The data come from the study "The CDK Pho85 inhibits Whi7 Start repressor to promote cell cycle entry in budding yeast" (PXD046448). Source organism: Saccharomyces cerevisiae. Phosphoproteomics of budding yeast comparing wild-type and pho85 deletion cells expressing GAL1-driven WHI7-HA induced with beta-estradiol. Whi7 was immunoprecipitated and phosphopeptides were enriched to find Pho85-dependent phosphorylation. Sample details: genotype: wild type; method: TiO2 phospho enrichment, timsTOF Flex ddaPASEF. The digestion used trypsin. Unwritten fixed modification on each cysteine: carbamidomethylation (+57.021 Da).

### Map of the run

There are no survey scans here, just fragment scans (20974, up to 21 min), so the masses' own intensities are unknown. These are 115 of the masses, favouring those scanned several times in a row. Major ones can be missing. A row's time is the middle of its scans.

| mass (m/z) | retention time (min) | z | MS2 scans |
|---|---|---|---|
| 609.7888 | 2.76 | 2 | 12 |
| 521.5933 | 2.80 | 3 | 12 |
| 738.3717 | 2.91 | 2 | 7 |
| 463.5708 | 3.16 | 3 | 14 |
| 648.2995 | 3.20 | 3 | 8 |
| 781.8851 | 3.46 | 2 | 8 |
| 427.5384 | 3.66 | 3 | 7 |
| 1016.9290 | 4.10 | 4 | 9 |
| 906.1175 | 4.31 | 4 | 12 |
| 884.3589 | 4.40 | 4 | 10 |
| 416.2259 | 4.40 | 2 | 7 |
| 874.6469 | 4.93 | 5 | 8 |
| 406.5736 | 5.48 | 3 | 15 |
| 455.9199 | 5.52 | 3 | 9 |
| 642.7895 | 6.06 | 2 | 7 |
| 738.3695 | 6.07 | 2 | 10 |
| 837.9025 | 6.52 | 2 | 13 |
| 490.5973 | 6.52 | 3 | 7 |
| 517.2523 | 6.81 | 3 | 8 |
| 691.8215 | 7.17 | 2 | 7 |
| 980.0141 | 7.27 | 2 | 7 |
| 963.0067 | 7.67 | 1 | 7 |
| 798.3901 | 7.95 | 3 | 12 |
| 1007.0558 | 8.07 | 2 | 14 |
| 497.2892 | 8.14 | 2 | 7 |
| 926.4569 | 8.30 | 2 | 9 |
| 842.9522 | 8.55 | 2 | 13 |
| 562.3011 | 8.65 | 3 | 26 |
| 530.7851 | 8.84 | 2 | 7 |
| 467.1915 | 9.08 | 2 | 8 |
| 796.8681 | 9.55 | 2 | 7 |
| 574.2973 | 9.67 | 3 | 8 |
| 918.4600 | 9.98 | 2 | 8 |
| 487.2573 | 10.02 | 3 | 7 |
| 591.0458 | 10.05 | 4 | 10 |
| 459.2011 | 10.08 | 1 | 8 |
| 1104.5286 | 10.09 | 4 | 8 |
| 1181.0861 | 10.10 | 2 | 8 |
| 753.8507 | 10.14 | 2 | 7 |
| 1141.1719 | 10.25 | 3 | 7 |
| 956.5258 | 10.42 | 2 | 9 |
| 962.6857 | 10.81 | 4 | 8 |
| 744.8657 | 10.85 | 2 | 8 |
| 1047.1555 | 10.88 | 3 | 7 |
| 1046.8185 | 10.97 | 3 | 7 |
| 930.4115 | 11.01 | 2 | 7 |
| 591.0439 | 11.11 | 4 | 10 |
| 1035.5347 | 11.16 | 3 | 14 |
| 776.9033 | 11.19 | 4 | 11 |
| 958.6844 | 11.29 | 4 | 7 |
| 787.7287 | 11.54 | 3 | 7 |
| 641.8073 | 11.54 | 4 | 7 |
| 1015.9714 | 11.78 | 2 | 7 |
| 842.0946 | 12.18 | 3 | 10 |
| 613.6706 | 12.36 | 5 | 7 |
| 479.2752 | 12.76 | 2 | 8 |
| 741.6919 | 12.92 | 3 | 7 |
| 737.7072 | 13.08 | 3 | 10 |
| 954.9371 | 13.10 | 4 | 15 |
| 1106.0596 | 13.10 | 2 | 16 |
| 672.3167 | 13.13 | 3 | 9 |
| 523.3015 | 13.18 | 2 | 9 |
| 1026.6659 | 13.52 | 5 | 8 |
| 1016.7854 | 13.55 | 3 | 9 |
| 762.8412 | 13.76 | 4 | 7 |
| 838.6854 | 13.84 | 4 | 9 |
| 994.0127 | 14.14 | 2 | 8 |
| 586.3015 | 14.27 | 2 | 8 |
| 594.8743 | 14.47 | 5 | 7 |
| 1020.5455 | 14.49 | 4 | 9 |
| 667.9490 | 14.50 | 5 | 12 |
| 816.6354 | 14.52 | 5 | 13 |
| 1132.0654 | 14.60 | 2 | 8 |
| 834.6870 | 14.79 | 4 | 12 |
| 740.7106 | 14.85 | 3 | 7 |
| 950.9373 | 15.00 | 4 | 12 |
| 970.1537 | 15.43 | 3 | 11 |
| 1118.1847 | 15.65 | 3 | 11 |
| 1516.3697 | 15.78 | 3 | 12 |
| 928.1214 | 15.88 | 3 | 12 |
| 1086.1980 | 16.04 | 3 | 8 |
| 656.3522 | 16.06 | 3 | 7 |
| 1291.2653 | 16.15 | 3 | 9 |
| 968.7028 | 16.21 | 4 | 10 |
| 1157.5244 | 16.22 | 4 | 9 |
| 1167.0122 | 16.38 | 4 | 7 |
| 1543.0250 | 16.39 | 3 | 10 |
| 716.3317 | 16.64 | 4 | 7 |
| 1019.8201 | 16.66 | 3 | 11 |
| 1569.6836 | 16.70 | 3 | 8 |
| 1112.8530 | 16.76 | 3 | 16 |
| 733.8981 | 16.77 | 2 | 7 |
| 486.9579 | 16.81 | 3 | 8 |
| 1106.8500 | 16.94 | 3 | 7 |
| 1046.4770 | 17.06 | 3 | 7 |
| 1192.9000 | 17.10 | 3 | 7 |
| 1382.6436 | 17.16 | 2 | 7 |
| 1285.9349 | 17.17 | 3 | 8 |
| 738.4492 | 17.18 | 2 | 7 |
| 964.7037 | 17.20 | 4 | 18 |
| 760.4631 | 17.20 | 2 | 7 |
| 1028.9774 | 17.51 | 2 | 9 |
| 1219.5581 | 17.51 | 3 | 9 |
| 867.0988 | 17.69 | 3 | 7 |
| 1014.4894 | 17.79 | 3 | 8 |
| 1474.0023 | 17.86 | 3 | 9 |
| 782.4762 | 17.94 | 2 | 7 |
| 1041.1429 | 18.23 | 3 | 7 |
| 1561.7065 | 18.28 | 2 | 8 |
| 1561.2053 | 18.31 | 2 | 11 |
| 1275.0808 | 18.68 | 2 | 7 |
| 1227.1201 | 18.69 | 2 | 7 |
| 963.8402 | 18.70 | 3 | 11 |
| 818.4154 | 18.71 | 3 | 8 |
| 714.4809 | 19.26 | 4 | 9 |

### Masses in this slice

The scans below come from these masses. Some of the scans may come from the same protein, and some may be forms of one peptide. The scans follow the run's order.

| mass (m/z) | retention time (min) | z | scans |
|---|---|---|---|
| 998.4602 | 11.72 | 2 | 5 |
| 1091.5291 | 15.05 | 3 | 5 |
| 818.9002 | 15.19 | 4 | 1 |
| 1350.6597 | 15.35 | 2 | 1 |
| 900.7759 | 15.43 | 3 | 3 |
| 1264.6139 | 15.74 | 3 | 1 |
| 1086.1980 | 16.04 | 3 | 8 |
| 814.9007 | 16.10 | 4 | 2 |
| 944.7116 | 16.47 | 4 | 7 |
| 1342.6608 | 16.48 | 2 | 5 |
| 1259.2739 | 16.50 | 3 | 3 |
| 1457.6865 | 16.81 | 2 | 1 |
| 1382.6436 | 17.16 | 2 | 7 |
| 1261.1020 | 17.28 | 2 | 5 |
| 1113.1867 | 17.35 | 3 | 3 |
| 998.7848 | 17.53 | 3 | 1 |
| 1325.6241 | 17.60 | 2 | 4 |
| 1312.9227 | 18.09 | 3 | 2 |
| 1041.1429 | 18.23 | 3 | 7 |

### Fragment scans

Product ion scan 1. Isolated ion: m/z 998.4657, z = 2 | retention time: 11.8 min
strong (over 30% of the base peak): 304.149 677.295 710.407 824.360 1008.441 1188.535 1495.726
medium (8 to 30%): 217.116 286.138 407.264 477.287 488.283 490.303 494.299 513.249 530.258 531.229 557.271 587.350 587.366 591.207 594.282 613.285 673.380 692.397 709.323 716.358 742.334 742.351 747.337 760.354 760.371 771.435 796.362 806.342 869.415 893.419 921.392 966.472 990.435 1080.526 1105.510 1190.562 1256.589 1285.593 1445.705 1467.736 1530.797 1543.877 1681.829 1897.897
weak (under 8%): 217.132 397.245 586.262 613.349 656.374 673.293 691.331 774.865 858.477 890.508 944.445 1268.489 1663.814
Peak annotations:
* 217.116 = y2
* 286.138 = y3-H2O
* 304.149 = y3
* 397.245 = int(PLVS)
* 407.264 = int(PPLV)
* 494.299 = int(PPLVS)
* 530.258 = b5
* 586.262 = int(PT(+79.97)PPL)
* 613.349 = y6
* 677.295 = b6
* 692.397 = y7-H2O
* 710.407 = y7
* 796.362 = a7
* 806.342 = b7-H2O
* 824.360 = b7
* 890.508 = y9-H3PO4
* 944.445 = b9-CH4SO
* 990.435 = b9-H2O
* 1008.441 = b9
* 1105.510 = b10
* 1188.535 = b11-H3PO4
* 1268.489 = b11-H2O
* 1285.593 = b12-H3PO4
* 1495.726 = b14-H3PO4
* 1681.829 = b16-H3PO4
Candidate: SKNAEM(+15.99)FPSPT(+79.97)PPLVSPT (strong, 95%) or SKNAEM(+15.99)FPS(+79.97)PTPPLVSPT (very weak, 5%)
Source protein: Protein SRL3 (SRL3, P36167)

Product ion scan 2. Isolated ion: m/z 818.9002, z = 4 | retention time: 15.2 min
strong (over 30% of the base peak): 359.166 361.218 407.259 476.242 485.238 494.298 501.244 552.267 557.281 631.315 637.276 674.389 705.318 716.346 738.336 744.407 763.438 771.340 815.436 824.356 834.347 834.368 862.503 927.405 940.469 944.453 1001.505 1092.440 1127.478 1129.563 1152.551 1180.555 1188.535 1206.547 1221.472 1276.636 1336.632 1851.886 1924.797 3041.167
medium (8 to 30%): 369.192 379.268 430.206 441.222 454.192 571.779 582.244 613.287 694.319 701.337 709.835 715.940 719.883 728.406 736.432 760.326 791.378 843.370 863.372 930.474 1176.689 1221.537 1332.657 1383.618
Peak annotations:
* 361.218 = y3
* 476.242 = y4
* 494.298 = int(PPLVS)
* 705.318 = y6
* 824.356 = b7
* 834.368 = y7
* 940.469 = b18-H2O(2+)
* 1092.440 = y9
* 1188.535 = b11-H2O
* 1206.547 = b11
* 1332.657 = b25-H2O(2+)
* 1383.618 = b13-NH3
Candidate: SKNAEM(+15.99)FPSPTPPLVSPTAVIEEENDDSVR (weak, 60%) or none of these (weak, 40%)
Source protein: Protein SRL3 (SRL3, P36167), if the peptide is right

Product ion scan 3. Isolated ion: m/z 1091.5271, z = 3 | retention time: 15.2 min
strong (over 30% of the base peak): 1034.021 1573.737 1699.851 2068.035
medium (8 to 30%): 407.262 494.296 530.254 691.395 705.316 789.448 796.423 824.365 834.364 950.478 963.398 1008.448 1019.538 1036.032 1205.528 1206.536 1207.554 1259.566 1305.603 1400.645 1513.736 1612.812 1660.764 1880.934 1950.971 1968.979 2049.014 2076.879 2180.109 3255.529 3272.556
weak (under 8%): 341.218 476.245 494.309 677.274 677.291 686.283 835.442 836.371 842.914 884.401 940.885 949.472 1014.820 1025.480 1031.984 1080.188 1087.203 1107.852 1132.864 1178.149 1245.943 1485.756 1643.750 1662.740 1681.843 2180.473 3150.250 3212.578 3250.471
Relative to scan 1, this peptide measures about 1276.64 Da heavier. Shared peaks include scan 1's b5, b6, b7 and b9.
Peak annotations:
* 407.262 = int(PPLV)
* 476.245 = y4
* 494.296 = int(PPLVS)
* 530.254 = b5
* 677.291 = b6
* 705.316 = y6
* 824.365 = b7
* 834.364 = y7
* 949.472 = b18(2+)
* 963.398 = y8
* 1008.448 = b9
* 1034.021 = y19(2+)
* 1205.528 = y10
* 1206.536 = b11
* 1400.645 = b13
* 1513.736 = b14
* 1573.737 = y14
* 1612.812 = b15
* 1643.750 = y15-NH3
* 1660.764 = y15
* 1681.843 = b16-H2O
* 1699.851 = b16
* 1880.934 = b18-NH3
* 1950.971 = b19-H2O
* 1968.979 = b19
* 2049.014 = y19-H2O
* 2068.035 = b20
* 3272.556 = precursor
Candidate: SKNAEM(+15.99)FPSPTPPLVSPTAVIEEENDDSVR (very strong, 99%)
Source protein: Protein SRL3 (SRL3, P36167)

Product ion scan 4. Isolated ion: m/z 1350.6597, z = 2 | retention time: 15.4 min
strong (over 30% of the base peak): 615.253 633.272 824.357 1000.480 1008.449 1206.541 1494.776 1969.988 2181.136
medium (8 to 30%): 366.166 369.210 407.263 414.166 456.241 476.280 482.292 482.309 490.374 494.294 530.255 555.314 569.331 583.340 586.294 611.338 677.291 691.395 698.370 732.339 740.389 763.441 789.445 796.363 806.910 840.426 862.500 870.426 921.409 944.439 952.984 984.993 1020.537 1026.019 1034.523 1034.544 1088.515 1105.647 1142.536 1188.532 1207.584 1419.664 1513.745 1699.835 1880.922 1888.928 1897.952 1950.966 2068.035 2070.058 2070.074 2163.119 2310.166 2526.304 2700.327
Compared with scan 3, this peptide measures about 572.25 Da lighter. Recurring here: that scan's b5, b6, b7, b9, b11, b14, b16 and b20. Moved by the same mass: scan 3's y10 to 633.272 (y5 here), y15 to 1088.515 (y10 here).
Peak annotations:
* 369.210 = int(PTAV)
* 407.263 = int(PPLV)
* 494.294 = int(PPLVS)
* 530.255 = b5
* 611.338 = int(PTAVIE)
* 615.253 = y5-H2O
* 633.272 = y5
* 677.291 = b6
* 732.339 = y6
* 796.363 = a7
* 806.910 = b15(2+)
* 824.357 = b7
* 921.409 = b8
* 984.993 = b19(2+)
* 1008.449 = b9
* 1026.019 = b20-NH3(2+)
* 1034.523 = b20(2+)
* 1088.515 = y10
* 1188.532 = b11-H2O
* 1206.541 = b11
* 1494.776 = y14
* 1513.745 = b14
* 1699.835 = b16
* 1880.922 = b18-NH3
* 1897.952 = b18
* 1950.966 = b19-H2O
* 2068.035 = b20
* 2163.119 = b21-H2O
* 2181.136 = b21
* 2310.166 = b22
Candidate: SKNAEM(+15.99)FPSPTPPLVSPTAVIEEEN (very strong, 99%)
Source protein: Protein SRL3 (SRL3, P36167)

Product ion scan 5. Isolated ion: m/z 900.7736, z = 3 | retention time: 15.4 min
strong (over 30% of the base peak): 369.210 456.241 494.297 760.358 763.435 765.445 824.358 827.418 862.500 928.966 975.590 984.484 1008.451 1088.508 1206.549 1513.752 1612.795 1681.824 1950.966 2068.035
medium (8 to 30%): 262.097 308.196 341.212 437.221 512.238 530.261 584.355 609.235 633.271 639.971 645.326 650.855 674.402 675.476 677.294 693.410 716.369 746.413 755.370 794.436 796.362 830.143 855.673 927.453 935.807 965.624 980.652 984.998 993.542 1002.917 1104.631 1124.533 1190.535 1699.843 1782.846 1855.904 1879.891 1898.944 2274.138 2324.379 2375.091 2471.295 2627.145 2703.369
The same neutral mass as scan 4, at another charge and at about the same time. Shared peaks include that scan's b9, b11, b14, b16, b19(2+), b20, y5 and y10.
Peak annotations:
* 308.196 = int(PPL)
* 494.297 = int(PPLVS)
* 512.238 = b5-H2O
* 530.261 = b5
* 633.271 = y5
* 677.294 = b6
* 824.358 = b7
* 984.998 = b19(2+)
* 1008.451 = b9
* 1088.508 = y10
* 1206.549 = b11
* 1513.752 = b14
* 1612.795 = b15
* 1681.824 = b16-H2O
* 1699.843 = b16
* 1879.891 = b18-H2O
* 1950.966 = b19-H2O
* 2068.035 = b20
Candidate: SKNAEM(+15.99)FPSPTPPLVSPTAVIEEEN (strong, 90%)
Source protein: Protein SRL3 (SRL3, P36167)

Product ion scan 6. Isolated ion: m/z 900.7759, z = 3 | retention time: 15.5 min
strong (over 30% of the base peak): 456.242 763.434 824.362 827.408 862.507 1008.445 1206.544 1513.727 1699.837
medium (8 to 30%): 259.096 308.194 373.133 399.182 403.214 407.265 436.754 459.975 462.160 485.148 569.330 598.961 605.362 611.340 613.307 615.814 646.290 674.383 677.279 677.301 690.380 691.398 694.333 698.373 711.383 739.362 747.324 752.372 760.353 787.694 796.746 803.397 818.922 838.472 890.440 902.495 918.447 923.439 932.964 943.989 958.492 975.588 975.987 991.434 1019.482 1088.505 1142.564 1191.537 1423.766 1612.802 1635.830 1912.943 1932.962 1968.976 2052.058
The same neutral mass as scan 4, in a different charge state and at about the same time. Recurring here: that scan's b6, b7, b9, b11, b14, b16 and y10.
Peak annotations:
* 308.194 = int(PPL)
* 373.133 = y3-H2O
* 407.265 = int(PPLV)
* 605.362 = int(PTPPLV)
* 611.340 = int(PTAVIE)
* 677.301 = b6
* 824.362 = b7
* 890.440 = b17-NH3(2+)
* 975.987 = b19-H2O(2+)
* 1008.445 = b9
* 1088.505 = y10
* 1206.544 = b11
* 1513.727 = b14
* 1612.802 = b15
* 1635.830 = b16-CH4SO
* 1699.837 = b16
* 1968.976 = b19
Candidate: SKNAEM(+15.99)FPSPTPPLVSPTAVIEEEN (strong, 90%)
Source protein: Protein SRL3 (SRL3, P36167)

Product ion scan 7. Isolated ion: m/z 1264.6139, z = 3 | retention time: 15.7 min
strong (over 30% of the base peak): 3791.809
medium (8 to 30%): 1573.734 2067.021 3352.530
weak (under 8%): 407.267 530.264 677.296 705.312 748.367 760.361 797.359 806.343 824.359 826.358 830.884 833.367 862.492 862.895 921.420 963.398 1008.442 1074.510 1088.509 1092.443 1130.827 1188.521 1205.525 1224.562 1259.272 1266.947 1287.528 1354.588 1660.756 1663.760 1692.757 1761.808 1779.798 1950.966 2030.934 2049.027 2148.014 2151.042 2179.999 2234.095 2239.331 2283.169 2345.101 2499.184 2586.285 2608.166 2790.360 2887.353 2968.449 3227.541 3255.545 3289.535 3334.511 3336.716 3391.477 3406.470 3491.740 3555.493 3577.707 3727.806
Compared with scan 3, the neutral mass is about 519.26 Da heavier. Recurring here: that scan's b5, b6, b7 and b9. Moved by the same mass: that scan's y6 to 1224.562 (y10 here), y15 to 2179.999 (y19 here).
Peak annotations:
* 530.264 = b5
* 677.296 = b6
* 748.367 = b14-H2O(2+)
* 760.361 = b7-CH4SO
* 806.343 = y13(2+)
* 824.359 = b7
* 862.895 = y14(2+)
* 921.420 = b8
* 1008.442 = b9
* 1188.521 = b11-H2O
* 1224.562 = y10
* 1950.966 = b19-H2O
* 2179.999 = y19
* 2586.285 = y23
* 2968.449 = y27
* 3791.809 = precursor
Candidate: SKNAEM(+15.99)FPSPTPPLVSPTAVIEEENDDSVREFSR (strong, 90%)
Source protein: Protein SRL3 (SRL3, P36167)

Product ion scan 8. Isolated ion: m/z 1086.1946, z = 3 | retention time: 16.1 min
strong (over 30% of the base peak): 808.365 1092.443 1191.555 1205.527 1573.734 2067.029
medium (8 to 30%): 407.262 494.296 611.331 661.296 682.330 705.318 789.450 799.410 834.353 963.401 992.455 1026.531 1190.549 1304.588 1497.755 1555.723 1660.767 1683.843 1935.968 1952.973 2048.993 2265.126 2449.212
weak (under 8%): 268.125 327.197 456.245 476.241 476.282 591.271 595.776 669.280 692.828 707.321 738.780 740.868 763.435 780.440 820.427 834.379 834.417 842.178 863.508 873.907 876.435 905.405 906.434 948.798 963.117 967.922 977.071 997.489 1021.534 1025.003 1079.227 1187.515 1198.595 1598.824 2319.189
Against scan 3, the neutral mass is about 16.00 Da lighter. Shared peaks include scan 3's y4, y6, y7, y8, y10, y14 and y15. Moved by the same mass: scan 3's b6 to 661.296, b7 to 808.365, b9 to 992.455, b11 to 1190.549, b14 to 1497.755.
Peak annotations:
* 407.262 = int(PPLV)
* 476.241 = y4
* 494.296 = int(PPLVS)
* 591.271 = y5
* 595.776 = b11(2+)
* 661.296 = b6
* 692.828 = b13(2+)
* 705.318 = y6
* 740.868 = b14-NH3(2+)
* 808.365 = b7
* 834.353 = y7
* 905.405 = b8
* 963.401 = y8
* 992.455 = b9
* 1025.003 = y19-H2O(2+)
* 1026.531 = b20(2+)
* 1092.443 = y9
* 1187.515 = y10-H2O
* 1190.549 = b11
* 1205.527 = y10
* 1304.588 = y11
* 1497.755 = b14
* 1555.723 = y14-H2O
* 1573.734 = y14
* 1660.767 = y15
* 1683.843 = b16
* 1935.968 = b19-NH3
* 1952.973 = b19
* 2048.993 = y19-H2O
* 2067.029 = y19
* 2265.126 = y21
* 2449.212 = y23
Candidate: SKNAEMFPSPTPPLVSPTAVIEEENDDSVR (very strong, 99%)
Source protein: Protein SRL3 (SRL3, P36167)

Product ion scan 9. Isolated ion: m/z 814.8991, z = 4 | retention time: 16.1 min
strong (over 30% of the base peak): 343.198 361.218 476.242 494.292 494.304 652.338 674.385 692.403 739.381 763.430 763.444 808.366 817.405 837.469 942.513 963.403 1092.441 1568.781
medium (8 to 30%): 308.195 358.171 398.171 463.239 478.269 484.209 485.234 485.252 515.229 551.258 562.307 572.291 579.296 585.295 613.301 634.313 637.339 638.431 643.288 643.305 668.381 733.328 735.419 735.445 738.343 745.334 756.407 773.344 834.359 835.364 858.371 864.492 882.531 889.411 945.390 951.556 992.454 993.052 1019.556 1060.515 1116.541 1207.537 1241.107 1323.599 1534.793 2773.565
Same neutral mass as scan 8, in a different charge state and at about the same time. The peaks in common include scan 8's b7, b9, y4, y7, y8 and y9.
Peak annotations:
* 308.195 = int(PPL)
* 361.218 = y3
* 476.242 = y4
* 643.288 = b6-H2O
* 808.366 = b7
* 834.359 = y7
* 835.364 = y7 M+1
* 945.390 = y8-H2O
* 963.403 = y8
* 992.454 = b9
* 1092.441 = y9
Candidate: SKNAEMFPSPTPPLVSPTAVIEEENDDSVR (weak, 60%) or none of these (weak, 40%)
Source protein: Protein SRL3 (SRL3, P36167), if the peptide is right

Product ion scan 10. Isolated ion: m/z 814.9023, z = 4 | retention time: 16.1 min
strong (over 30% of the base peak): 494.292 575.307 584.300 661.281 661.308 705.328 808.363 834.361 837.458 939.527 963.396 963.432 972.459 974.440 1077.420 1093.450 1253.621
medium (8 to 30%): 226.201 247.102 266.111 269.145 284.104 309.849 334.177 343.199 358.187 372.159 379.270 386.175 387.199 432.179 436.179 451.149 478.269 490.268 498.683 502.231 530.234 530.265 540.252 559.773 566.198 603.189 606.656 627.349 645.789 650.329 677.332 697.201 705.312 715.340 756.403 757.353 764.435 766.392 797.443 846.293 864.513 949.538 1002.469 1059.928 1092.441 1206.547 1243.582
The same neutral mass as scan 8, at another charge and at about the same time. The peaks in common include scan 8's b6, b7, y6, y7, y8 and y9.
Peak annotations:
* 530.265 = b5
* 661.308 = b6
* 705.312 = y6
* 808.363 = b7
* 834.361 = y7
* 963.396 = y8
* 974.440 = b9-H2O
* 1092.441 = y9
Candidate: SKNAEMFPSPTPPLVSPTAVIEEENDDSVR (weak, 60%) or none of these (weak, 40%)
Source protein: Protein SRL3 (SRL3, P36167), if the peptide is right

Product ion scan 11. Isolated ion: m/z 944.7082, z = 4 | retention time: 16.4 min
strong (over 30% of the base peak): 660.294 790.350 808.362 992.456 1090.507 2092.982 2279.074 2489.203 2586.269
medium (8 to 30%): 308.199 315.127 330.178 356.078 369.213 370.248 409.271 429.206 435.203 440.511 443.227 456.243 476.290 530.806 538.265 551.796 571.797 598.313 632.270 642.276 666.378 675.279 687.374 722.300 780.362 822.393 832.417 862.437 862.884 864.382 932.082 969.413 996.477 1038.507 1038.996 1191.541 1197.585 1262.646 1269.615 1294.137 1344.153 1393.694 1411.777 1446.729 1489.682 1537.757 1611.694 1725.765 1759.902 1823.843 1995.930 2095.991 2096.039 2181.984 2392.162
Relative to scan 7, the neutral mass is about 16.02 Da lighter. The peaks in common include scan 7's y14(2+) and y23. Shifted by that mass: that scan's b7 to 808.362.
Peak annotations:
* 308.199 = int(PPL)
* 315.127 = int(NAE)
* 330.178 = b3
* 369.213 = int(PTAV)
* 443.227 = int(KNAE)
* 538.265 = y4
* 790.350 = b7-H2O
* 808.362 = b7
* 862.437 = y7-H2O
* 862.884 = y14(2+)
* 992.456 = b9
* 1090.507 = y19(2+)
* 1269.615 = b12-H2O
* 1344.153 = y24(2+)
* 1611.694 = y13
* 1823.843 = y15
* 1995.930 = y17
* 2092.982 = y18
* 2279.074 = y20
* 2392.162 = y21
* 2489.203 = y22
* 2586.269 = y23
Candidate: SKNAEMFPSPTPPLVSPTAVIEEENDDSVREFSR (strong, 90%)
Source protein: Protein SRL3 (SRL3, P36167)

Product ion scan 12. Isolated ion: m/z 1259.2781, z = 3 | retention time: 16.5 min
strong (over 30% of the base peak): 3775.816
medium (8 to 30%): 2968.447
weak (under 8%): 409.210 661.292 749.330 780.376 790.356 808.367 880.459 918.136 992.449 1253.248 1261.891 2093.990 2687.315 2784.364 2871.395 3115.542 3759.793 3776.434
Against scan 7, this peptide measures about 16.01 Da lighter. Shared peaks include that scan's y27. Shifted by that mass: that scan's b6 to 661.292, b7 to 808.367, b9 to 992.449.
Peak annotations:
* 661.292 = b6
* 790.356 = b7-H2O
* 808.367 = b7
* 880.459 = y7
* 992.449 = b9
* 2687.315 = y24
* 2784.364 = y25
* 2871.395 = y26
* 2968.447 = y27
* 3115.542 = y28
* 3775.816 = precursor
Candidate: SKNAEMFPSPTPPLVSPTAVIEEENDDSVREFSR (weak, 60%) or none of these (weak, 40%)
Source protein: Protein SRL3 (SRL3, P36167), if the peptide is right

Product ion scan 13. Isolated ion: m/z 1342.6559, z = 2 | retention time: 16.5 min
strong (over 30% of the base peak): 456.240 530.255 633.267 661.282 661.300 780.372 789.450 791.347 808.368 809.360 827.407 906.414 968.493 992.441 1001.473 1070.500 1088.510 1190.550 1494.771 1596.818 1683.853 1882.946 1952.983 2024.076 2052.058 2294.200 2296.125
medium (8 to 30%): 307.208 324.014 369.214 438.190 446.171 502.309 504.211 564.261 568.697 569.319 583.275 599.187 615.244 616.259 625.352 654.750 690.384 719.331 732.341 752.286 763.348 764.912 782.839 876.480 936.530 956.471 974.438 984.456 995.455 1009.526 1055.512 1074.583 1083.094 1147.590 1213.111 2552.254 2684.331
Against scan 5, the neutral mass is about 16.00 Da lighter. Shared peaks include that scan's b5, y5 and y10. Shifted by that mass: that scan's b6 to 661.300, b7 to 808.368, b9 to 992.441, b11 to 1190.550, b15 to 1596.818.
Peak annotations:
* 369.214 = int(PTAV)
* 446.171 = int(NAEM)
* 530.255 = b5
* 633.267 = y5
* 661.300 = b6
* 732.341 = y6
* 780.372 = a7
* 791.347 = b7-NH3
* 808.368 = b7
* 968.493 = b19-NH3(2+)
* 974.438 = b9-H2O
* 984.456 = y9-NH3
* 992.441 = b9
* 1001.473 = y9
* 1070.500 = y10-H2O
* 1088.510 = y10
* 1147.590 = b22(2+)
* 1190.550 = b11
* 1494.771 = y14
* 1596.818 = b15
* 1683.853 = b16
* 1952.983 = b19
* 2052.058 = b20
* 2294.200 = b22
* 2552.254 = b24
* 2684.331 = precursor
Candidate: SKNAEMFPSPTPPLVSPTAVIEEEN (strong, 90%)
Source protein: Protein SRL3 (SRL3, P36167)

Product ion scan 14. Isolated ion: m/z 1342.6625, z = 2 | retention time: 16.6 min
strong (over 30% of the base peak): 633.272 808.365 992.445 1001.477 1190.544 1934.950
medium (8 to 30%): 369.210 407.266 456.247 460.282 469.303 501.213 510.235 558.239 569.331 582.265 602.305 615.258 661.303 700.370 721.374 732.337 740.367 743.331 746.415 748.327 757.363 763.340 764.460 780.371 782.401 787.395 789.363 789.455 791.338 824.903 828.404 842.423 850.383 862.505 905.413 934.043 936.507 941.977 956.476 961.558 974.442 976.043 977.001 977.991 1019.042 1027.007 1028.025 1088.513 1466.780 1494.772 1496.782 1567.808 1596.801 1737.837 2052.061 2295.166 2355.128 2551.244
The same precursor as scan 13 and at about the same time. Shared peaks include that scan's b11, b15, b20, y5, y6, y9, y10 and y14.
Peak annotations:
* 369.210 = int(PTAV)
* 407.266 = int(PPLV)
* 615.258 = y5-H2O
* 633.272 = y5
* 661.303 = b6
* 732.337 = y6
* 740.367 = b14-H2O(2+)
* 780.371 = a7
* 791.338 = b7-NH3
* 808.365 = b7
* 842.423 = b16(2+)
* 905.413 = b8
* 974.442 = b9-H2O
* 977.001 = b19(2+)
* 992.445 = b9
* 1001.477 = y9
* 1088.513 = y10
* 1190.544 = b11
* 1494.772 = y14
* 1596.801 = b15
* 1934.950 = b19-H2O
* 2052.061 = b20
* 2355.128 = y22
Candidate: SKNAEMFPSPTPPLVSPTAVIEEEN (strong, 90%)
Source protein: Protein SRL3 (SRL3, P36167)

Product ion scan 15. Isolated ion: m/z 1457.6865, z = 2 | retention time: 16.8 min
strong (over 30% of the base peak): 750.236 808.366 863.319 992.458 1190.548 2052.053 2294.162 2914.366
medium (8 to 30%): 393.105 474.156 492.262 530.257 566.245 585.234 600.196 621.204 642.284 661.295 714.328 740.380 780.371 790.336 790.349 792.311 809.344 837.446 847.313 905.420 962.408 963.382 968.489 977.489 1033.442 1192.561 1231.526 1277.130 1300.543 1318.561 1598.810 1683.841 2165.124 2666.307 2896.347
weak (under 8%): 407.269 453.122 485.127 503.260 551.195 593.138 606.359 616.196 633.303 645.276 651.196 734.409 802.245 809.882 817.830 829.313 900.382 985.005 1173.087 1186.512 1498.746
Relative to scan 14, this peptide measures about 230.05 Da heavier. The peaks in common include scan 14's b6, b7, b8, b9, b11 and b20. Shifted by that mass: scan 14's y5 to 863.319 (y7 here), y9 to 1231.526 (y11 here), y10 to 1318.561 (y12 here).
Peak annotations:
* 474.156 = y4-H2O
* 530.257 = b5
* 621.204 = y5
* 633.303 = a6
* 661.295 = b6
* 740.380 = b14-H2O(2+)
* 750.236 = y6
* 780.371 = a7
* 790.349 = b7-H2O
* 808.366 = b7
* 863.319 = y7
* 905.420 = b8
* 962.408 = y8
* 968.489 = b19-NH3(2+)
* 992.458 = b9
* 1033.442 = y9
* 1190.548 = b11
* 1231.526 = y11
* 1300.543 = y12-H2O
* 1318.561 = y12
* 1683.841 = b16
* 2052.053 = b20
* 2165.124 = b21
* 2294.162 = b22
* 2666.307 = b25
* 2914.366 = precursor
Candidate: SKNAEMFPSPTPPLVSPTAVIEEENDD (very strong, 99%)
Source protein: Protein SRL3 (SRL3, P36167)

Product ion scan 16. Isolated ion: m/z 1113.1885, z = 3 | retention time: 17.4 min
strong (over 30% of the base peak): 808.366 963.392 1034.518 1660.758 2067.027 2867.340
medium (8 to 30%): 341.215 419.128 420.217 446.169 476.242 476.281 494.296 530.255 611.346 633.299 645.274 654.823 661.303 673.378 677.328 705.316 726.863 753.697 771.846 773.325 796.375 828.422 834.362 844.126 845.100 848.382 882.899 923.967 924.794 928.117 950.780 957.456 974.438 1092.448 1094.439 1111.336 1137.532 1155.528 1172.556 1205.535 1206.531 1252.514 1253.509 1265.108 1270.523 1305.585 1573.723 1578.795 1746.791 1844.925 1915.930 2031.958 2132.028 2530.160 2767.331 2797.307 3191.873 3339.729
Peak annotations:
* 446.169 = int(NAEM)
* 476.242 = y4
* 494.296 = int(PPLVS)
* 530.255 = b5
* 633.299 = a6
* 661.303 = b6
* 705.316 = y6
* 808.366 = b7
* 834.362 = y7
* 963.392 = y8
* 974.438 = b9-H3PO4
* 1092.448 = y9
* 1172.556 = b11-H3PO4
* 1205.535 = y10
* 1206.531 = y10 M+1
* 1252.514 = b11-H2O
* 1253.509 = b11-NH3
* 1265.108 = y23(2+)
* 1270.523 = b11
* 1573.723 = y14
* 1578.795 = b15-H3PO4
* 1660.758 = y15
* 1746.791 = b16-NH3
* 2067.027 = y19
* 2132.028 = b20
Candidate: SKNAEMFPS(+79.97)PTPPLVSPTAVIEEENDDSVR at M+1 (moderate, 75%) or SKNAEMFPSPT(+79.97)PPLVSPTAVIEEENDDSVR at M+1 (very weak, 15%)
Source protein: Protein SRL3 (SRL3, P36167)

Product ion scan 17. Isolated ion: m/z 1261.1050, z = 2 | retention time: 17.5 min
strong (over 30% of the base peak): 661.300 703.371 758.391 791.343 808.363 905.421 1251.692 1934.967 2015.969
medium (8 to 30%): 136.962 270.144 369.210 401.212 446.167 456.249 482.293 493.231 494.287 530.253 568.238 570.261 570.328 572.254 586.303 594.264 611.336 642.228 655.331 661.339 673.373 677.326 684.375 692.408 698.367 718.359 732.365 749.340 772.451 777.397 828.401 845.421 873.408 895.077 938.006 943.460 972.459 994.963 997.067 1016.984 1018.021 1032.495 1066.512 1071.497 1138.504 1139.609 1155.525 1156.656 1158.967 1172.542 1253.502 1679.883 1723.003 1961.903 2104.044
Relative to scan 13, the neutral mass is about 163.10 Da lighter. The peaks in common include that scan's b5, b6 and b7.
Peak annotations:
* 270.144 = int(PTA)
* 369.210 = int(PTAV)
* 401.212 = b4
* 446.167 = int(NAEM)
* 482.293 = int(PTAVI)
* 530.253 = b5
* 611.336 = int(PTAVIE)
* 661.300 = b6
* 661.339 = y6
* 758.391 = y7
* 791.343 = b7-NH3
* 808.363 = b7
* 845.421 = y8
* 873.408 = b16-H2O(2+)
* 905.421 = b8
* 972.459 = b18-H2O(2+)
* 1016.984 = b19(2+)
* 1066.512 = b20(2+)
* 1071.497 = b10-H3PO4
* 1172.542 = b11-H3PO4
* 1251.692 = y12
* 1253.502 = b11-NH3
* 1934.967 = b19-H3PO4
* 1961.903 = b18
Candidate: SKNAEMFPS(+79.97)PTPPLVSPTAVIEE (moderate, 65%) or SKNAEMFPSPT(+79.97)PPLVSPTAVIEE (very weak, 35%)
Source protein: Protein SRL3 (SRL3, P36167)

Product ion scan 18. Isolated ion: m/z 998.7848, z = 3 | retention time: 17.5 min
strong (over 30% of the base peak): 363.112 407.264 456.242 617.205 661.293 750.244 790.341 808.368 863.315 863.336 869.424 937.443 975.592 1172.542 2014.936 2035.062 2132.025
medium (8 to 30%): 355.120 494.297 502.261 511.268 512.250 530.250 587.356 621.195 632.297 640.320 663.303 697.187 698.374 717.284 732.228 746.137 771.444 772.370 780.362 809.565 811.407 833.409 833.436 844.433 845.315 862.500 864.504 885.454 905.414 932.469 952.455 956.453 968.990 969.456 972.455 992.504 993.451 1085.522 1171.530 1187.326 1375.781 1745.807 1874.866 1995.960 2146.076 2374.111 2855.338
Against scan 15, the neutral mass is about 79.97 Da heavier. Shared peaks include that scan's b5, b6, b7, b8, y5, y6 and y7. Shifted by that mass: scan 15's b20 to 2132.025, b22 to 2374.111.
Peak annotations:
* 363.112 = y3
* 407.264 = int(PPLV)
* 494.297 = int(PPLVS)
* 502.261 = a5
* 512.250 = b5-H2O
* 530.250 = b5
* 621.195 = y5
* 661.293 = b6
* 732.228 = y6-H2O
* 750.244 = y6
* 780.362 = b14-H2O(2+)
* 790.341 = b7-H2O
* 808.368 = b7
* 833.409 = b16-H3PO4(2+)
* 845.315 = y7-H2O
* 863.336 = y7
* 905.414 = b8
* 932.469 = b18-H3PO4(2+)
* 972.455 = b18-H2O(2+)
* 1172.542 = b11-H3PO4
* 1745.807 = b16-H2O
* 2014.936 = b19-H2O
* 2132.025 = b20
* 2374.111 = b22
Candidate: SKNAEMFPSPT(+79.97)PPLVSPTAVIEEENDD (weak, 60%) or SKNAEMFPS(+79.97)PTPPLVSPTAVIEEENDD (very weak, 15%) or SKNAEMFPSPTPPLVS(+79.97)PTAVIEEENDD (very weak, 15%)
Source protein: Protein SRL3 (SRL3, P36167)

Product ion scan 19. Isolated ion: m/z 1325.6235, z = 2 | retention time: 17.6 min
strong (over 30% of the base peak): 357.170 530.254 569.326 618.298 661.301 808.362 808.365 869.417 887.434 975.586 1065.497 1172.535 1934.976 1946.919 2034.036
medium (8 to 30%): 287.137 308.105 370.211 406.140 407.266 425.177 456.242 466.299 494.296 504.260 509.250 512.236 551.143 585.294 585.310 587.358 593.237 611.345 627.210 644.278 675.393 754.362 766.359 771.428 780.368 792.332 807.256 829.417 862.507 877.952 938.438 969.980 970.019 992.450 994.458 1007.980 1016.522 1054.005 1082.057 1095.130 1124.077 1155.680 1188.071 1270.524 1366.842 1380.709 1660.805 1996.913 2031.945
Against scan 13, the neutral mass is about 34.06 Da lighter. Recurring here: scan 13's b5, b6, b7 and b9.
Peak annotations:
* 406.140 = y3
* 407.266 = int(PPLV)
* 494.296 = int(PPLVS)
* 530.254 = b5
* 618.298 = y5
* 644.278 = b6-NH3
* 661.301 = b6
* 780.368 = a7
* 808.365 = b7
* 869.417 = y8-H2O
* 887.434 = y8
* 992.450 = b9
* 1007.980 = b19-H2O(2+)
* 1172.535 = b11-H3PO4
* 1270.524 = b11
* 1380.709 = y13
* 1934.976 = b19-H3PO4
* 2034.036 = b20-H3PO4
Candidate: SKNAEMFPSPT(+79.97)PPLVSPTAVIEEE (strong, 90%)
Source protein: Protein SRL3 (SRL3, P36167)

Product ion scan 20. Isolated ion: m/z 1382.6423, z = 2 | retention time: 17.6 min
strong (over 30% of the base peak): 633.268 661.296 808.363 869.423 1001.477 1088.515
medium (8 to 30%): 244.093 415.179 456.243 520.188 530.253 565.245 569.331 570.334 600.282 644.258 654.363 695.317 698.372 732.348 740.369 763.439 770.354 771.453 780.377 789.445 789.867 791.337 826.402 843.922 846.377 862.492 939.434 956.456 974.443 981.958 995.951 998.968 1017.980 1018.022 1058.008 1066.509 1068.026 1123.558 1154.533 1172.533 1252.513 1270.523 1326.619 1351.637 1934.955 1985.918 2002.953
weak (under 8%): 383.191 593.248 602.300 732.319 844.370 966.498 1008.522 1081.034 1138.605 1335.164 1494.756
Compared with scan 14, this peptide measures about 79.96 Da heavier. The peaks in common include that scan's b6, b7, y5, y6, y9, y10 and y14. Shifted by that mass: scan 14's b11 to 1270.523.
Peak annotations:
* 244.093 = y2-H2O
* 520.188 = y4
* 530.253 = b5
* 633.268 = y5
* 661.296 = b6
* 732.348 = y6
* 740.369 = b14-H3PO4(2+)
* 791.337 = b7-NH3
* 808.363 = b7
* 974.443 = b9-H3PO4
* 1001.477 = y9
* 1058.008 = b20-NH3(2+)
* 1066.509 = b20(2+)
* 1088.515 = y10
* 1138.605 = b22-H3PO4(2+)
* 1172.533 = b11-H3PO4
* 1252.513 = b11-H2O
* 1270.523 = b11
* 1494.756 = y14
* 1934.955 = b19-H3PO4
Candidate: SKNAEMFPS(+79.97)PTPPLVSPTAVIEEEN (moderate, 75%) or SKNAEMFPSPT(+79.97)PPLVSPTAVIEEEN (very weak, 25%)
Source protein: Protein SRL3 (SRL3, P36167)

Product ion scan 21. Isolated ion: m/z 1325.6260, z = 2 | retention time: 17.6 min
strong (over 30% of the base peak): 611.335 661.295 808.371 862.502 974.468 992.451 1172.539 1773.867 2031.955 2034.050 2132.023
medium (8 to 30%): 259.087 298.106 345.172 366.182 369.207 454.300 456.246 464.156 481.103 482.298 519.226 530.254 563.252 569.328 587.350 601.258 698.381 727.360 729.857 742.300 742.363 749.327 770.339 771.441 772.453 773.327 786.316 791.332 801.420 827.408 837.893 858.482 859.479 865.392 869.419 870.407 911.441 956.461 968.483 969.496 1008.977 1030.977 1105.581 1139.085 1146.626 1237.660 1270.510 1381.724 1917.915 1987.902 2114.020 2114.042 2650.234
Same precursor as scan 19 and at about the same time. Shared peaks include that scan's b5, b6, b7, b9 and b11.
Peak annotations:
* 482.298 = int(PTAVI)
* 519.226 = y4
* 530.254 = b5
* 611.335 = int(PTAVIE)
* 661.295 = b6
* 791.332 = b7-NH3
* 808.371 = b7
* 869.419 = y8-H2O
* 956.461 = y9-H2O
* 974.468 = y9
* 992.451 = b9
* 1172.539 = b11-H3PO4
* 1270.510 = b11
* 2034.050 = b20-H3PO4
* 2114.020 = b20-H2O
* 2132.023 = b20
* 2650.234 = precursor
Candidate: SKNAEMFPSPT(+79.97)PPLVSPTAVIEEE (strong, 90%)
Source protein: Protein SRL3 (SRL3, P36167)

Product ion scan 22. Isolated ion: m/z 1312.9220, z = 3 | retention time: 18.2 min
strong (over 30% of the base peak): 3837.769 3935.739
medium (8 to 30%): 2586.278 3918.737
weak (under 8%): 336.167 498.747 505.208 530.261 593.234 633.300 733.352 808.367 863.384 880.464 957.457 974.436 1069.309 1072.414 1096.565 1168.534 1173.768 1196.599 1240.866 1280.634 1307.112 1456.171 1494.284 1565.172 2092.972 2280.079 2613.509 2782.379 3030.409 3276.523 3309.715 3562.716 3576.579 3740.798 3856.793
Peak annotations:
* 530.261 = b5
* 808.367 = b7
* 880.464 = y7
* 974.436 = b9-H3PO4
* 1072.414 = b9
* 1196.599 = y21(2+)
* 2092.972 = y18
* 2586.278 = y23
* 3030.409 = y27-H3PO4
* 3576.579 = b32-H3PO4
* 3935.739 = precursor
Candidate: SKNAEMFPS(+79.97)PT(+79.97)PPLVSPTAVIEEENDDSVREFSR at M+1 (weak, 50%) or none of these (weak, 50%)
Source protein: Protein SRL3 (SRL3, P36167), if the peptide is right

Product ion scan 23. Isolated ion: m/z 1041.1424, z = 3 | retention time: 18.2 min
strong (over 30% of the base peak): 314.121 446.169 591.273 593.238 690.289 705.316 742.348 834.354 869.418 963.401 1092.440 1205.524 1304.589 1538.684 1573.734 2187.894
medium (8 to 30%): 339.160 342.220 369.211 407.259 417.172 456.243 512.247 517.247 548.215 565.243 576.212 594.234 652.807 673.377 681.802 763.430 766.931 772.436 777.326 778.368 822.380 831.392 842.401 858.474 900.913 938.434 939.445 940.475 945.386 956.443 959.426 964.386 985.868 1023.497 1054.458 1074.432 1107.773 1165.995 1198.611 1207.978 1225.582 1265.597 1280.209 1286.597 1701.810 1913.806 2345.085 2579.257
Against scan 8, this peptide measures about 135.16 Da lighter. Recurring here: that scan's y5, y6, y7, y8, y9, y10, y11 and y14.
Peak annotations:
* 369.211 = int(PTAV)
* 446.169 = b4
* 565.243 = a5
* 576.212 = b5-NH3
* 591.273 = y5
* 593.238 = b5
* 652.807 = y11(2+)
* 690.289 = b6
* 705.316 = y6
* 777.326 = b7
* 778.368 = y14-H2O(2+)
* 834.354 = y7
* 945.386 = y8-H2O
* 963.401 = y8
* 1054.458 = b10-H2O
* 1074.432 = y9-H2O
* 1092.440 = y9
* 1205.524 = y10
* 1265.597 = b12-NH3
* 1286.597 = y11-H2O
* 1304.589 = y11
* 1573.734 = y14
* 2345.085 = y21
Candidate: NAEMFPSPTPPLVS(+79.97)PTAVIEEENDDSVR (moderate, 65%) or NAEMFPSPT(+79.97)PPLVSPTAVIEEENDDSVR (very weak, 25%)
Source protein: Protein SRL3 (SRL3, P36167)

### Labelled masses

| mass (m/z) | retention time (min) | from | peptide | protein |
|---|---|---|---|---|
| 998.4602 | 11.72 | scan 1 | SKNAEM(+15.99)FPSPT(+79.97)PPLVSPT (site uncertain) | SRL3 |
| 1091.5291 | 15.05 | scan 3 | SKNAEM(+15.99)FPSPTPPLVSPTAVIEEENDDSVR | SRL3 |
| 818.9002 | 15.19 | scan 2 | SKNAEM(+15.99)FPSPTPPLVSPTAVIEEENDDSVR (uncertain) | SRL3, if the peptide is right |
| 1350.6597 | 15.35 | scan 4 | SKNAEM(+15.99)FPSPTPPLVSPTAVIEEEN | SRL3 |
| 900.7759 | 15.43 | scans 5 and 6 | SKNAEM(+15.99)FPSPTPPLVSPTAVIEEEN | SRL3 |
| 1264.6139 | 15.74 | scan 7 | SKNAEM(+15.99)FPSPTPPLVSPTAVIEEENDDSVREFSR | SRL3 |
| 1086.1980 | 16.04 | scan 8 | SKNAEMFPSPTPPLVSPTAVIEEENDDSVR | SRL3 |
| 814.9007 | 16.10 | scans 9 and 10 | SKNAEMFPSPTPPLVSPTAVIEEENDDSVR (uncertain) | SRL3, if the peptide is right |
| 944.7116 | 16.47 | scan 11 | SKNAEMFPSPTPPLVSPTAVIEEENDDSVREFSR | SRL3 |
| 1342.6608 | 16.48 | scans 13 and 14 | SKNAEMFPSPTPPLVSPTAVIEEEN | SRL3 |
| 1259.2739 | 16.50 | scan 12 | SKNAEMFPSPTPPLVSPTAVIEEENDDSVREFSR (uncertain) | SRL3, if the peptide is right |
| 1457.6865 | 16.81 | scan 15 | SKNAEMFPSPTPPLVSPTAVIEEENDD | SRL3 |
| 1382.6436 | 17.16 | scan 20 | SKNAEMFPS(+79.97)PTPPLVSPTAVIEEEN (site uncertain) | SRL3 |
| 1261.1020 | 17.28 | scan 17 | SKNAEMFPS(+79.97)PTPPLVSPTAVIEE (site uncertain) | SRL3 |
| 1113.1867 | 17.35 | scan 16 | SKNAEMFPS(+79.97)PTPPLVSPTAVIEEENDDSVR at M+1 (site uncertain) | SRL3 |
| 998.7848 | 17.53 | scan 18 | SKNAEMFPSPT(+79.97)PPLVSPTAVIEEENDD (site uncertain) | SRL3 |
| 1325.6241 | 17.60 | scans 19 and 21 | SKNAEMFPSPT(+79.97)PPLVSPTAVIEEE | SRL3 |
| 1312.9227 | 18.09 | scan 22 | SKNAEMFPS(+79.97)PT(+79.97)PPLVSPTAVIEEENDDSVREFSR at M+1 (uncertain) | SRL3, if the peptide is right |
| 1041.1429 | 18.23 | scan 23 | NAEMFPSPTPPLVS(+79.97)PTAVIEEENDDSVR (site uncertain) | SRL3 |

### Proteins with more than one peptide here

- Scans 1, 3, 4, 5, 6, 7, 8, 11, 13, 14, 15, 16, 17, 18, 19, 20, 21 and 23: 8 peptides of Protein SRL3 (SRL3, P36167). These scans cover residues 90-123 of its 246 residues. Scans 2, 9, 10, 12 and 22 may belong here too.